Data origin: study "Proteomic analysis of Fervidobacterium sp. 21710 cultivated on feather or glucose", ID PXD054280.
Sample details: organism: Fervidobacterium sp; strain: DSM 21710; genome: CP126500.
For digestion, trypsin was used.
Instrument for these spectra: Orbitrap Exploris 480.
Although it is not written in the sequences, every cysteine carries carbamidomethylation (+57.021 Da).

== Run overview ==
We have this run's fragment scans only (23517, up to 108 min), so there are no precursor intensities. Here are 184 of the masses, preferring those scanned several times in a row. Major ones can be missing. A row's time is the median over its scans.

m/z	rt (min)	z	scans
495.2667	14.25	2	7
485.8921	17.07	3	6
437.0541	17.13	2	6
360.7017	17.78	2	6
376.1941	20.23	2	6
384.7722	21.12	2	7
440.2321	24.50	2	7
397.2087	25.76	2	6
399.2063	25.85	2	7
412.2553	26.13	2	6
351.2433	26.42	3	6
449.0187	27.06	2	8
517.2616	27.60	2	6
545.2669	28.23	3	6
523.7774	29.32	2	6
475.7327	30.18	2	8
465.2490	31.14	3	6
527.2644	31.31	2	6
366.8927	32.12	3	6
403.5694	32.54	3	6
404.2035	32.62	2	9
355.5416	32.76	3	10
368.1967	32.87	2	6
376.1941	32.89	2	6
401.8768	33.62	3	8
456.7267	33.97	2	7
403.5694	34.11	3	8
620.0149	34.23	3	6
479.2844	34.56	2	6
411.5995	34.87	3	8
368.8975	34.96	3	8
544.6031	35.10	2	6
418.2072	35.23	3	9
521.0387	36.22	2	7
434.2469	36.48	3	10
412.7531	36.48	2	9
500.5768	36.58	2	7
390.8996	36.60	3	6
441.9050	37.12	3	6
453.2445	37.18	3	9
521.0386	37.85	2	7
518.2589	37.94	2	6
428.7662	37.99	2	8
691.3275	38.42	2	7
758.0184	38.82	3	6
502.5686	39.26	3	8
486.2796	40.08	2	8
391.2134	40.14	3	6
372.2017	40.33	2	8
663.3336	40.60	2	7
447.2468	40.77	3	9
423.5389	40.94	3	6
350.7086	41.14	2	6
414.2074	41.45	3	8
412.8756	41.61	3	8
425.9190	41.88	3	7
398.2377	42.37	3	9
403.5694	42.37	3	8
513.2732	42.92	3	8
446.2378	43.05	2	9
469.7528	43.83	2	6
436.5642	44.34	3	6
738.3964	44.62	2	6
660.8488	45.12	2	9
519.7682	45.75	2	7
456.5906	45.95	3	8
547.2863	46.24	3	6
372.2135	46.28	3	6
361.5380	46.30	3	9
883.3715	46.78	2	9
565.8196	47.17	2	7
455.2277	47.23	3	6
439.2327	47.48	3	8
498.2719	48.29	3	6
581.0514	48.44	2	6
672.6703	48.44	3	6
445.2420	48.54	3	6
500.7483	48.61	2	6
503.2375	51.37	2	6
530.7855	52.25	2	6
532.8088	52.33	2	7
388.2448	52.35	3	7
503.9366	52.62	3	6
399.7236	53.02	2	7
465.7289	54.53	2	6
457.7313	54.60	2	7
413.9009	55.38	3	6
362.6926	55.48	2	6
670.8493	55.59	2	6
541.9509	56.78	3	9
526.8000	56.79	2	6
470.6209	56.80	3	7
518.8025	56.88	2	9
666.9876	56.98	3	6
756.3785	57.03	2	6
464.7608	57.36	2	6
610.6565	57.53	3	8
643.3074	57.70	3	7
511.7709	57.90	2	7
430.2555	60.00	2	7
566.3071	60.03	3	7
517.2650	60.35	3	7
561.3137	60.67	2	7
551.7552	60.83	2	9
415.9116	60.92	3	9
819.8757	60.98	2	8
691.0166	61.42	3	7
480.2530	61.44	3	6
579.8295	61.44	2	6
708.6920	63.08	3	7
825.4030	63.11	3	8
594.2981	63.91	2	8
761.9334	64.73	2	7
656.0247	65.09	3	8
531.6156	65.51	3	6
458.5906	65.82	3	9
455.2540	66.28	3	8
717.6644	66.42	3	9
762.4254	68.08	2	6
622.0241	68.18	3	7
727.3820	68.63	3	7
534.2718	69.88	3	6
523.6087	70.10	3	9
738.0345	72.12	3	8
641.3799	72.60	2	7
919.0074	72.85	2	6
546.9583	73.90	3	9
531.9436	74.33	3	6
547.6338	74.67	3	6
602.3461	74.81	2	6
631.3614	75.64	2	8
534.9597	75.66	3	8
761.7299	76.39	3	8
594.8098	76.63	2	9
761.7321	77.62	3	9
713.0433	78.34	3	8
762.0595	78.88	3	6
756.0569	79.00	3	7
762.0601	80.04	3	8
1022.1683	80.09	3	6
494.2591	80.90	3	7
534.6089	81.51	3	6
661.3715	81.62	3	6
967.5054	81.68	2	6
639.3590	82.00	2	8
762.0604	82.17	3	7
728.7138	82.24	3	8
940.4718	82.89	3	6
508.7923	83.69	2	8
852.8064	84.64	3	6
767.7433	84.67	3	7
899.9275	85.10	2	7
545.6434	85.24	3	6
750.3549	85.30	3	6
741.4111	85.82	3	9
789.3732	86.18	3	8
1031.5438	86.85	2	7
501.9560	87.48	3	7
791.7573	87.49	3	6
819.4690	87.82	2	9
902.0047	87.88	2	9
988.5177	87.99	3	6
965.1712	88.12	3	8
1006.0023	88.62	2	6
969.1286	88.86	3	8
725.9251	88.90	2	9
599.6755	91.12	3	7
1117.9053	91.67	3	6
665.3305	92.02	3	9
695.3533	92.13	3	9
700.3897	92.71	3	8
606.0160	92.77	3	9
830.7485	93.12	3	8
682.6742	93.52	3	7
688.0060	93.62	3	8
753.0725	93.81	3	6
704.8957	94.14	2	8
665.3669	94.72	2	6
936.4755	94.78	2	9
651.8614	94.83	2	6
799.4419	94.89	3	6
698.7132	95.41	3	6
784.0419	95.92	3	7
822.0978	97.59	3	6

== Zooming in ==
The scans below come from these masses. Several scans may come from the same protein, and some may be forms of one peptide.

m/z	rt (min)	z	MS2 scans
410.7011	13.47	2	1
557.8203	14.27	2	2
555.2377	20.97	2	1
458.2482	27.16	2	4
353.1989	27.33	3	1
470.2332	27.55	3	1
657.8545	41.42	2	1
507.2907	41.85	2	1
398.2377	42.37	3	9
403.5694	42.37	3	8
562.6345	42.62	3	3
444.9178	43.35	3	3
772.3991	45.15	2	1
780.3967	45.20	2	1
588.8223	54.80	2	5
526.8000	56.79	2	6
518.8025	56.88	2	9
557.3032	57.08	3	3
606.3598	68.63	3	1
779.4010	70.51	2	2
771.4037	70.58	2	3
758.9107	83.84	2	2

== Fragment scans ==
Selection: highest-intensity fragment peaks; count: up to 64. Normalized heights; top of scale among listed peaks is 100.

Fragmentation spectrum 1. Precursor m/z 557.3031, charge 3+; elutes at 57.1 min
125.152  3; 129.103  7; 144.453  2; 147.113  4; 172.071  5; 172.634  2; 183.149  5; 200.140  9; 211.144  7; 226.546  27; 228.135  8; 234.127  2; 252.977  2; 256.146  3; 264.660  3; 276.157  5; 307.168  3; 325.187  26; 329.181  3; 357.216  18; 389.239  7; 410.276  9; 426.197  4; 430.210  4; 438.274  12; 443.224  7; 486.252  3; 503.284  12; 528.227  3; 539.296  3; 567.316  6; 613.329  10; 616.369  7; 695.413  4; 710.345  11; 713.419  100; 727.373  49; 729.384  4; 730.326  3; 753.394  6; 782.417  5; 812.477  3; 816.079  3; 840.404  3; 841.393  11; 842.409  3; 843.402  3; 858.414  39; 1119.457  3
Annotated peaks: y6 at 713.419 | b7 at 727.373 | b8 at 858.414 | int. PLN at 325.187 | y6^2 at 357.216 | int. PLNI at 438.274 | y4 at 503.284 | b7-NH3 at 710.345 | b8-NH3 at 841.393 | b6 at 613.329 | b2 at 200.140 | int. NI at 228.135 | int. PL at 211.144 | y3 at 389.239 | y5 at 616.369 | b4 at 443.224 | y1-H2O at 129.103 | b14-H2O^2 at 753.394 | int. PLNIE at 567.316 | int. PL-CO at 183.149 | int. GN at 172.071 | y2 at 276.157 | y1 at 147.113 | b4-NH3 at 426.197 | y6-H2O at 695.413 | b6^2 at 307.168 | y7 at 812.477 | b8-H2O at 840.404 | y4-NH3 at 486.252 | b3 at 329.181
Sequence: KAENIGNMVPLNIEK
Match probability: 99%
Competing matches: none

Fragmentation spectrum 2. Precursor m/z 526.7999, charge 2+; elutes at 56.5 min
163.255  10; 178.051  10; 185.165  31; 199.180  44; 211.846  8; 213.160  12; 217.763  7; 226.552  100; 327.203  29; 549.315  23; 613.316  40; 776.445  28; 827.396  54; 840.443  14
Annotated peaks: y5 at 613.316 | a2 at 185.165 | b3 at 327.203 | y7-CH4SO at 776.445 | y5-CH4SO at 549.315 | y7 at 840.443 | b2 at 213.160
Sequence: IVNIPM[Oxidation]PPR
Match probability: 90%
Competing matches: none

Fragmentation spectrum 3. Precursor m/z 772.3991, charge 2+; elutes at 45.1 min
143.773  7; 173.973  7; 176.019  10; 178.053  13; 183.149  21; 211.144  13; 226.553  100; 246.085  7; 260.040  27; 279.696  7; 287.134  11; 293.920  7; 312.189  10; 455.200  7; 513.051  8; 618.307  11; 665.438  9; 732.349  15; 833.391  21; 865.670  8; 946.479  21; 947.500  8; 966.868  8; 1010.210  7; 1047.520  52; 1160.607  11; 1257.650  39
Annotated peaks: y9 at 1047.520 | y11 at 1257.650 | y7 at 833.391 | y8 at 946.479 | y6 at 732.349 | y5 at 618.307 | b3 at 287.134 | y10 at 1160.607 | int. PIT at 312.189
Sequence: TGQPITITNPNMTR
Match probability: 99%
Competing matches: none

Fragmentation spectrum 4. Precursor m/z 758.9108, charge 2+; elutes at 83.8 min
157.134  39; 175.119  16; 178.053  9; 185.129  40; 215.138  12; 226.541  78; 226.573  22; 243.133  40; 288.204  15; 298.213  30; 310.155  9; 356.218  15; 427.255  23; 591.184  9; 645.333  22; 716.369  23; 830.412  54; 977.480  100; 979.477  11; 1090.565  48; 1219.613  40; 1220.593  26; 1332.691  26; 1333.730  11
Annotated peaks: y8 at 977.480 | y7 at 830.412 | y9 at 1090.565 | int. LE at 243.133 | y10 at 1219.613 | b2 at 185.129 | a2 at 157.134 | b3 at 298.213 | y11 at 1332.691 | b4 at 427.255 | y6 at 716.369 | y5 at 645.333 | y1 at 175.119 | y2 at 288.204 | int. LLE at 356.218 | int. LE-CO at 215.138
Sequence: ALLELFNANNEIR
Match probability: 99%
Competing matches: none

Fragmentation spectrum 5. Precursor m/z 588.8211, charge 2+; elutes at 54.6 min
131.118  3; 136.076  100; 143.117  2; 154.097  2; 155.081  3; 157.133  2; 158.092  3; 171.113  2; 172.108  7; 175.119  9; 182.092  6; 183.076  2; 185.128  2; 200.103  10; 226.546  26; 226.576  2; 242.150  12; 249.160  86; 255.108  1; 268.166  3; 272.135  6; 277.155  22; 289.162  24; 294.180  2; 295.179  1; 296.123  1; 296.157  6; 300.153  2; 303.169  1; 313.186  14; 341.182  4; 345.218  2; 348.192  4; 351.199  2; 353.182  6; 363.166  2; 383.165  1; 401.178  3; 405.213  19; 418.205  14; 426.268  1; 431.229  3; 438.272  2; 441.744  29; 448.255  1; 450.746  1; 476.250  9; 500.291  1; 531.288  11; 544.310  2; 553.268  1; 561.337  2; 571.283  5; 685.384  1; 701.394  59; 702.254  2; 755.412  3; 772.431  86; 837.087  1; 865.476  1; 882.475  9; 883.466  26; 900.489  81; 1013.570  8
Annotated peaks: Y immonium at 136.076 | a2 at 249.160 | y7 at 772.431 | y8 at 900.489 | y6 at 701.394 | y8-H2O^2 at 441.744 | y8-NH3 at 883.466 | y2 at 289.162 | b2 at 277.155 | b3 at 405.213 | int. LQA at 313.186 | y3 at 418.205 | int. LQ at 242.150 | y4 at 531.288 | int. QA at 200.103 | y1 at 175.119 | y8-H2O at 882.475 | b4 at 476.250 | y9 at 1013.570 | int. QA-CO at 172.108 | y2-NH3 at 272.135 | y5-NH3 at 571.283 | y1-NH3 at 158.092 | y3-NH3 at 401.178 | int. LG at 171.113 | int. GLE at 300.153 | y6^2 at 351.199 | int. LG-CO at 143.117 | int. AL at 185.128 | int. AL-CO at 157.133 | a4 at 448.255 | int. LQAL at 426.268 | y8^2 at 450.746
Sequence: YLQALGLENR
Match probability: 99%
Competing matches: none

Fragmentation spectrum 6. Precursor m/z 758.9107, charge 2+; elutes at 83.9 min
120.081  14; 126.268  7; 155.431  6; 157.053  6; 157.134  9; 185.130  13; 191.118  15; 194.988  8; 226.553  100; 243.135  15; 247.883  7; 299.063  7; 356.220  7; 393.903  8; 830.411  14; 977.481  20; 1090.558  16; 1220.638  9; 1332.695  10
Same precursor as scan 4 and at about the same time. Recurring here: scan 4's b2, y7, y8, y9 and y11.
Annotated peaks: y8 at 977.481 | y9 at 1090.558 | y7 at 830.411 | F immonium at 120.081 | b2 at 185.130 | y11 at 1332.695 | a2 at 157.134 | int. LLE at 356.220
Sequence: ALLELFNANNEIR
Match probability: 90%
Competing matches: none

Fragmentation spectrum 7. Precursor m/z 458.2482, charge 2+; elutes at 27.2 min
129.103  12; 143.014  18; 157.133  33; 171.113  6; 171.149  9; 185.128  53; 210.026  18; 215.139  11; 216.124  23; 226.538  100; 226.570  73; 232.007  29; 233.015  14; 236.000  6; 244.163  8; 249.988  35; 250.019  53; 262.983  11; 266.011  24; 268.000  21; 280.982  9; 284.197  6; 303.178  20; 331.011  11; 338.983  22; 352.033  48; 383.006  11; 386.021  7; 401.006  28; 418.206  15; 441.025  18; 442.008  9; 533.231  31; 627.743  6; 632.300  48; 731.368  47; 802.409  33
Annotated peaks: b2 at 185.128 | y6 at 632.300 | y7 at 731.368 | y8 at 802.409 | a2 at 157.133 | y5 at 533.231 | y3 at 303.178 | y4 at 418.206 | b3 at 284.197
Sequence: IAVVDDAGR
Match probability: 99%
Competing matches: none

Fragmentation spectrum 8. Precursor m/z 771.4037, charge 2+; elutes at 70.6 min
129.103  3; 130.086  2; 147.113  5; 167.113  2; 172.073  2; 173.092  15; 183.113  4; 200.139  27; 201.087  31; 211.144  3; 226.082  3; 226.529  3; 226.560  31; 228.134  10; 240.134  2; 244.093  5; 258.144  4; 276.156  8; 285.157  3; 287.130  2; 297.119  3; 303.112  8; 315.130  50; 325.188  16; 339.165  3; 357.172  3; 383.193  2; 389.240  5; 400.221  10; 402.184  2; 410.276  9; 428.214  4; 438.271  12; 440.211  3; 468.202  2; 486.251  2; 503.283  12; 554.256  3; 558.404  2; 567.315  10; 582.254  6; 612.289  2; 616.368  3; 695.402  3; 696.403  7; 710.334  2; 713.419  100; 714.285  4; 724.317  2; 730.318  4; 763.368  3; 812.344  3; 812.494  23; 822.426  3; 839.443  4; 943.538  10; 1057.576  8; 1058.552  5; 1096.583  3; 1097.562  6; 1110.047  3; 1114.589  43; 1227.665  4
Against scan 1, the neutral mass is about 128.09 Da lighter. Recurring here: scan 1's y1, y2, y3, y4, y5, y6 and y7. Moved by the same mass: that scan's b3 to 201.087 (b2 here), b4 to 315.130 (b3 here), b8 to 730.318 (b7 here).
Annotated peaks: y6 at 713.419 | b3 at 315.130 | y10 at 1114.589 | b2 at 201.087 | int. NI-CO at 200.139 | y7 at 812.494 | int. PLN at 325.188 | a2 at 173.092 | y4 at 503.283 | int. PLNI at 438.271 | int. NI at 228.134 | a4 at 400.221 | y8 at 943.538 | int. PLNIE at 567.315 | y9 at 1057.576 | y2 at 276.156 | int. GNM at 303.112 | b6-NH3 at 582.254 | y10-NH3 at 1097.562 | y1 at 147.113 | int. EN at 244.093 | y3 at 389.240 | y11 at 1227.665 | b4 at 428.214 | b7 at 730.318 | y2-H2O at 258.144 | y5 at 616.368 | b3-H2O at 297.119 | int. NIG at 285.157 | int. EN-H2O at 226.082 | int. PL at 211.144 | y10-H2O at 1096.583 | y6-H2O at 695.402 | y1-H2O at 129.103 | y1-NH3 at 130.086 | int. GN at 172.073 | y4-NH3 at 486.251
Sequence: AENIGNMVPLNIEK
Match probability: 99%
Competing matches: none

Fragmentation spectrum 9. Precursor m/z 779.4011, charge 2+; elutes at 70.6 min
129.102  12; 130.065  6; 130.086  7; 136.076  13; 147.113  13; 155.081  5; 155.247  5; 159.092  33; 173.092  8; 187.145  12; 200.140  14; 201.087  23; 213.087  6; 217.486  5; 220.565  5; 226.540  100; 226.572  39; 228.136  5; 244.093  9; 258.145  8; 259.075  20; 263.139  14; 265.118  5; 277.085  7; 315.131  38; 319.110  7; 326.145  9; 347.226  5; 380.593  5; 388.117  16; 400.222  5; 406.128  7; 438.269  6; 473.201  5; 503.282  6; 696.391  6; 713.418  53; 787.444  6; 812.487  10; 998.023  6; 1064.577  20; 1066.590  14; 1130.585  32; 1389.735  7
Relative to scan 8, this peptide measures about 15.99 Da heavier. Shared peaks include scan 8's b2, b3, y1, y4, y6 and y7. Shifted by that mass: scan 8's y10 to 1130.585.
Annotated peaks: y6 at 713.418 | b3 at 315.131 | y10 at 1130.585 | b2 at 201.087 | y10-CH4SO at 1066.590 | y1 at 147.113 | y1-H2O at 129.102 | y7 at 812.487 | a2 at 173.092 | y2-H2O at 258.145 | y1-NH3 at 130.086 | int. GNM[Oxidation] at 319.110 | int. PLNI at 438.269 | y4 at 503.282 | y6-NH3 at 696.391
Sequence: AENIGNM[Oxidation]VPLNIEK
Match probability: 99%
Competing matches: none

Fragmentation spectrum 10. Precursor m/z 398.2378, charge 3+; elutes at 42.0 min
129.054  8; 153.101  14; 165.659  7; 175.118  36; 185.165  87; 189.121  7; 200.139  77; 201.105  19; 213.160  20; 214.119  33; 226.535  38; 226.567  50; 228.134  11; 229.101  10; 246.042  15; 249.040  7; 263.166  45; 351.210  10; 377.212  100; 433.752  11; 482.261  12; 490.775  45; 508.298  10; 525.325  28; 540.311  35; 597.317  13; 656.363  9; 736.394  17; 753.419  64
Annotated peaks: y6^2 at 377.212 | a2 at 185.165 | int. NI-CO at 200.139 | y6 at 753.419 | y4^2 at 263.166 | y8^2 at 490.775 | y1 at 175.118 | y9^2 at 540.311 | int. VN at 214.119 | y4 at 525.325 | b2 at 213.160 | int. PM-CO at 201.105 | y6-NH3 at 736.394 | y8-NH3^2 at 482.261 | int. NI at 228.134 | y7^2 at 433.752 | int. PM at 229.101 | y4-NH3 at 508.298 | y5 at 656.363
Sequence: IVNIPMPPRR
Match probability: 99%
Competing matches: none

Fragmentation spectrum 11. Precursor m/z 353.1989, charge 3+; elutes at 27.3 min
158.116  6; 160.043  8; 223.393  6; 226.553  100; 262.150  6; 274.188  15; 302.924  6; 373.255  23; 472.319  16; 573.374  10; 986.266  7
Annotated peaks: y3 at 373.255 | y4 at 472.319 | y2 at 274.188 | y5 at 573.374
Sequence: M[Oxidation]SHITVVVR
Match probability: 98%
Competing matches: none

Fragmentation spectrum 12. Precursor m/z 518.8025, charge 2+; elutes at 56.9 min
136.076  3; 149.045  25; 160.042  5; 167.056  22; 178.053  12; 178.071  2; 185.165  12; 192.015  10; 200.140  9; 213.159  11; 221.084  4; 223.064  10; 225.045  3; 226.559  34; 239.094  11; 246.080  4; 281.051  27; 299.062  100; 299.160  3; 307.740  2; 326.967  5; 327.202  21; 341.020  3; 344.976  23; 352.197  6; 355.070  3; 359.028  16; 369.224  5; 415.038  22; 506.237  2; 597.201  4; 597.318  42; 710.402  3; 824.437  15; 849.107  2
Compared with scan 2, this peptide measures about 15.99 Da lighter. The peaks in common include scan 2's b2 and b3. Moved by the same mass: that scan's y5 to 597.318, y7 to 824.437.
Annotated peaks: y5 at 597.318 | b3 at 327.202 | y7 at 824.437 | a2 at 185.165 | b2 at 213.159 | y3-NH3 at 352.197 | y3 at 369.224 | y5^2 at 299.160 | y6 at 710.402
Sequence: IVNIPMPPR
Match probability: 99%
Competing matches: none

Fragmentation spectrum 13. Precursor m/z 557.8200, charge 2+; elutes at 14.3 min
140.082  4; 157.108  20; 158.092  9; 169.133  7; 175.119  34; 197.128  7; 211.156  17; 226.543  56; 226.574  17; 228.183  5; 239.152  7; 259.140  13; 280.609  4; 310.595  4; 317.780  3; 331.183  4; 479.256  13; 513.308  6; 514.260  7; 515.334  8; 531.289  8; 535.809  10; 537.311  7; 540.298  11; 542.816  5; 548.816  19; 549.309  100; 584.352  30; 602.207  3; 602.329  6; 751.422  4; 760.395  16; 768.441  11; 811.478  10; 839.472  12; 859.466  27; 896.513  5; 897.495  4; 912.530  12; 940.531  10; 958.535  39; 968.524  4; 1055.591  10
Annotated peaks: precursor-NH3^2 at 549.309 | y10 at 958.535 | y1 at 175.119 | b6 at 584.352 | y9 at 859.466 | y1-H2O at 157.108 | precursor-H2O^2 at 548.816 | y8 at 760.395 | y2-NH3 at 259.140 | b9 at 839.472 | a10 at 912.530 | b8 at 768.441 | a9 at 811.478 | b10 at 940.531 | y1-NH3 at 158.092 | y5 at 531.289 | y5-NH3 at 514.260 | b2-NH3 at 239.152 | y6 at 602.329 | b5 at 513.308 | a2 at 228.183 | b8-NH3 at 751.422
Sequence: RVVSAAPSATR
Match probability: 99%
Competing matches: none

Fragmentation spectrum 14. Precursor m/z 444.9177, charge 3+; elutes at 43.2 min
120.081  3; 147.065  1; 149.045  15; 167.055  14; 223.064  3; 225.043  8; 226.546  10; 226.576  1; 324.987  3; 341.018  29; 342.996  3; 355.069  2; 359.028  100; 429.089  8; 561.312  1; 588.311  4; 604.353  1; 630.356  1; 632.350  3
Annotated peaks: y5 at 588.311 | b5 at 632.350 | b4 at 561.312 | a5 at 604.353
Sequence: RYLQALGLENR
Match probability: 80%
Competing matches: none

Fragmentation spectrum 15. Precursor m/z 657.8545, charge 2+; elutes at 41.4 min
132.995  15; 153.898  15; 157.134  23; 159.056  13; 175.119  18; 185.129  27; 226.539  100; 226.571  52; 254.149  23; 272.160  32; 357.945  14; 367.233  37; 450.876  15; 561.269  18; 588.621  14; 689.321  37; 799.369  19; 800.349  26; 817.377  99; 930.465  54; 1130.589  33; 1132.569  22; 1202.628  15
Annotated peaks: y6 at 817.377 | y7 at 930.465 | y5 at 689.321 | b4-H2O at 367.233 | y9 at 1130.589 | b3 at 272.160 | b2 at 185.129 | y6-NH3 at 800.349 | b3-H2O at 254.149 | a2 at 157.134 | y6-H2O at 799.369 | y1 at 175.119 | y4 at 561.269
Sequence: LASLIQQEEQR
Match probability: 99%
Competing matches: none

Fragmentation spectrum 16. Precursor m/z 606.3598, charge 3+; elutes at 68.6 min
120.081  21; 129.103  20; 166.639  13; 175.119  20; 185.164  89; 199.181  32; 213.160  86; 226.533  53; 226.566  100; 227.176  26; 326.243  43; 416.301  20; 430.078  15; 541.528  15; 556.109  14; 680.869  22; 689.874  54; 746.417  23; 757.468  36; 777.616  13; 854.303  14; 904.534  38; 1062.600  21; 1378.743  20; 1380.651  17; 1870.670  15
Annotated peaks: a2 at 185.164 | b2 at 213.160 | y14^2 at 689.874 | b3 at 326.243 | y8 at 904.534 | y7 at 757.468 | int. LL-CO at 199.181 | int. LL at 227.176 | y15^2 at 746.417 | y14-H2O^2 at 680.869 | y10 at 1062.600 | F immonium at 120.081 | y3 at 416.301 | y14 at 1378.743 | y1 at 175.119
Sequence: VLLITGGTGTFGNAVLKR
Match probability: 90%
Competing matches: none

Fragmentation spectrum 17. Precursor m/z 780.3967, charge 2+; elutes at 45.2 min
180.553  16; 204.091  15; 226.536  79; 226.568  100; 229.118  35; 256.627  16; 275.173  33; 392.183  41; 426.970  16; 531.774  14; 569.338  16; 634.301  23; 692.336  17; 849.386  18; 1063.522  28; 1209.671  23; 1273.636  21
Against scan 3, the neutral mass is about 16.00 Da heavier. Shifted by that mass: that scan's y5 to 634.301, y7 to 849.386, y9 to 1063.522, y11 to 1273.636.
Annotated peaks: y9 at 1063.522 | y5 at 634.301 | y11 at 1273.636 | y7 at 849.386
Sequence: TGQPITITNPNM[Oxidation]TR
Match probability: 90%
Competing matches: none

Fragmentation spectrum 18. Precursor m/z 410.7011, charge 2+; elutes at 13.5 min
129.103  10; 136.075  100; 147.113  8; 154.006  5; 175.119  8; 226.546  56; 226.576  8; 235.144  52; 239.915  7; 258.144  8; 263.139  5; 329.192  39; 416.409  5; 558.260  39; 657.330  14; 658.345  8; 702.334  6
Annotated peaks: Y immonium at 136.075 | a2 at 235.144 | y3 at 329.192 | y5 at 558.260 | y6 at 657.330 | y1 at 175.119 | b2 at 263.139
Sequence: YVNDGPR
Match probability: 95%
Competing matches: none

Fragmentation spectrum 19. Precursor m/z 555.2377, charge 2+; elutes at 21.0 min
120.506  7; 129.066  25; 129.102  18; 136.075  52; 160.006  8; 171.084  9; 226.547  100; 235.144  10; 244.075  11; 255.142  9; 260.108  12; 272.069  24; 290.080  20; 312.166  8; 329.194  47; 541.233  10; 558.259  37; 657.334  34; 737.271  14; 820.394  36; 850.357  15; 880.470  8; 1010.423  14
Relative to scan 18, the neutral mass is about 289.07 Da heavier. The peaks in common include that scan's y3, y5 and y6.
Annotated peaks: Y immonium at 136.075 | y3 at 329.194 | y5 at 558.259 | y7 at 820.394 | y6 at 657.334 | b2-H2O at 272.069 | b2 at 290.080 | y5-NH3 at 541.233 | y2-NH3 at 255.142 | y3-NH3 at 312.166
Sequence: ECYVNDGPR
Match probability: 99%
Competing matches: none

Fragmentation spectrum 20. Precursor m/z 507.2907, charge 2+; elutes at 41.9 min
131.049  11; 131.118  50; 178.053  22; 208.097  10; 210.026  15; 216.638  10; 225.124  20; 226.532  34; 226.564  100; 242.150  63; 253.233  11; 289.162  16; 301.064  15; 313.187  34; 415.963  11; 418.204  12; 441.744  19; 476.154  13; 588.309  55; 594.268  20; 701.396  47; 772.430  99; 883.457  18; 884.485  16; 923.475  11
Against scan 5, the neutral mass is about 163.06 Da lighter. The peaks in common include scan 5's y2, y3, y6 and y7. Moved by the same mass: scan 5's b3 to 242.150 (b2 here), b4 to 313.187 (b3 here).
Annotated peaks: y7 at 772.430 | b2 at 242.150 | y5 at 588.309 | y6 at 701.396 | b3 at 313.187 | b2-NH3 at 225.124 | y8-H2O^2 at 441.744 | y8-NH3 at 883.457 | y2 at 289.162 | y3 at 418.204
Sequence: LQALGLENR
Match probability: 99%
Competing matches: none

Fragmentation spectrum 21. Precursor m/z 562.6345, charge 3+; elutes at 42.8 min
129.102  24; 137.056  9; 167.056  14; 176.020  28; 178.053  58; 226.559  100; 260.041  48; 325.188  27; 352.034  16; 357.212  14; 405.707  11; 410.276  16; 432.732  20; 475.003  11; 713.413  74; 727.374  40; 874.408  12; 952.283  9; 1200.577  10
Compared with scan 1, this peptide measures about 15.99 Da heavier. Shared peaks include scan 1's b7, y6 and y6^2. Shifted by that mass: scan 1's b8 to 874.408.
Annotated peaks: y6 at 713.413 | b7 at 727.374 | int. PLN at 325.188 | y1-H2O at 129.102 | y6^2 at 357.212 | b8 at 874.408
Sequence: KAENIGNM[Oxidation]VPLNIEK
Match probability: 60%
Competing matches: none

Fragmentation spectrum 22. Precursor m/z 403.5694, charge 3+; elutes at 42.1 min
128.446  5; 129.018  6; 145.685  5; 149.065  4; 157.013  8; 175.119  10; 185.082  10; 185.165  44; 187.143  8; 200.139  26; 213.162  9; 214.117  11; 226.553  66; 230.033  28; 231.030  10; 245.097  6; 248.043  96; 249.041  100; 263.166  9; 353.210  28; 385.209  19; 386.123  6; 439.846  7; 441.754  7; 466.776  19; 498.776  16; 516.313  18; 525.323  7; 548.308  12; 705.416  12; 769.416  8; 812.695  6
Compared with scan 10, the neutral mass is about 15.99 Da heavier. Shared peaks include that scan's b2, y1, y4 and y4^2. Shifted by that mass, divided by the ion's charge: that scan's y6 to 769.416, y6^2 to 385.209, y7^2 to 441.754, y8^2 to 498.776, y9^2 to 548.308.
Annotated peaks: a2 at 185.165 | y6-CH4SO^2 at 353.210 | y6^2 at 385.209 | y8-CH4SO^2 at 466.776 | y9-CH4SO^2 at 516.313 | y8^2 at 498.776 | y6-CH4SO at 705.416 | y9^2 at 548.308 | y1 at 175.119 | b2 at 213.162 | y4^2 at 263.166 | y6 at 769.416 | y4 at 525.323 | y7^2 at 441.754
Sequence: IVNIPM[Oxidation]PPRR
Match probability: 99%
Competing matches: none

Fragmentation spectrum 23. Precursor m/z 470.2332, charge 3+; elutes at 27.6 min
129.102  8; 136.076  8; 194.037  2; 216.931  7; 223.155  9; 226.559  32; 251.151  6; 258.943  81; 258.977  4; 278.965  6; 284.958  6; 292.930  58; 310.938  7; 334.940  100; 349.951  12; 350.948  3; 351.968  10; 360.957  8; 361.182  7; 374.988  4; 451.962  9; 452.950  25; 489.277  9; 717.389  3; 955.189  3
Annotated peaks: y4 at 489.277 | a2 at 223.155 | Y immonium at 136.076 | y3 at 361.182 | b2 at 251.151 | y6 at 717.389
Sequence: HIYDYDIKEGR
Match probability: 90%
Competing matches: none

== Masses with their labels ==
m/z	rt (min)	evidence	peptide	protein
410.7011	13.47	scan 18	YVNDGPR	rplV
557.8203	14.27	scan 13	RVVSAAPSATR	ABC transporter substrate-binding protein (A0A172T281)
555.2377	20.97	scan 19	ECYVNDGPR	rplV
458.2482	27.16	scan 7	IAVVDDAGR	ABC transporter substrate-binding protein (A0A172T281)
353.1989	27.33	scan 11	M[Oxidation]SHITVVVR	rplV
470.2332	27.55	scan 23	HIYDYDIKEGR	Alpha-amylase (A0A7V4KFB2)
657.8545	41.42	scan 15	LASLIQQEEQR	Alpha-amylase (A0A7V4KFB2)
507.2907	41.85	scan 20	LQALGLENR	ABC transporter substrate-binding protein (A0A172T281)
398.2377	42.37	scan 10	IVNIPMPPRR	ABC transporter substrate-binding protein (A0A172T281)
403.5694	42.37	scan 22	IVNIPM[Oxidation]PPRR	ABC transporter substrate-binding protein (A0A172T281)
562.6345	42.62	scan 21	KAENIGNM[Oxidation]VPLNIEK (uncertain)	ABC transporter substrate-binding protein (A0A172T281), if the peptide is right
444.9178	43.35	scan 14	RYLQALGLENR (uncertain)	ABC transporter substrate-binding protein (A0A172T281), if the peptide is right
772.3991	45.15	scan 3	TGQPITITNPNMTR	UDP-glucose 4-epimerase (A0A172T5D3)
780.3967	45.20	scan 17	TGQPITITNPNM[Oxidation]TR	UDP-glucose 4-epimerase (A0A172T5D3)
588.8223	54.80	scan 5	YLQALGLENR	ABC transporter substrate-binding protein (A0A172T281)
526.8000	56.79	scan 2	IVNIPM[Oxidation]PPR	ABC transporter substrate-binding protein (A0A172T281)
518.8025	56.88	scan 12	IVNIPMPPR	ABC transporter substrate-binding protein (A0A172T281)
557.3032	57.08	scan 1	KAENIGNMVPLNIEK	ABC transporter substrate-binding protein (A0A172T281)
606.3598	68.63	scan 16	VLLITGGTGTFGNAVLKR	UDP-glucose 4-epimerase (A0A172T5D3)
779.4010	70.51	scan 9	AENIGNM[Oxidation]VPLNIEK	ABC transporter substrate-binding protein (A0A172T281)
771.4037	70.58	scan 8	AENIGNMVPLNIEK	ABC transporter substrate-binding protein (A0A172T281)
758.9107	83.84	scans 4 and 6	ALLELFNANNEIR	UDP-glucose 4-epimerase (A0A172T5D3)

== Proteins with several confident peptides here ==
- Scans 1, 2, 5, 7, 8, 9, 10, 12, 13, 20 and 22: 8 peptides of ABC transporter substrate-binding protein (ENU12_06595, A0A172T281, Fervidobacterium pennivorans). These scans cover residues 28-66 and 78-92 of its 302 residues. Scans 14 and 21 may belong here too.
- Scans 3, 4, 6, 16 and 17: 3 peptides of UDP-glucose 4-epimerase (JM64_01705, A0A172T5D3, Fervidobacterium pennivorans). These scans cover residues 6-23, 184-197 and 237-249 of its 344 residues.
- Scans 11, 18 and 19: 3 peptides of Large ribosomal subunit protein uL22 (rplV, A0A172T0T9, Fervidobacterium pennivorans). These scans cover residues 101-109 and 128-136 of its 149 residues.
- Scans 15 and 23: 2 peptides of Alpha-amylase (ENT78_11125, A0A7V4KFB2, Fervidobacterium pennivorans). These scans cover residues 189-199 and 297-307 of its 454 residues.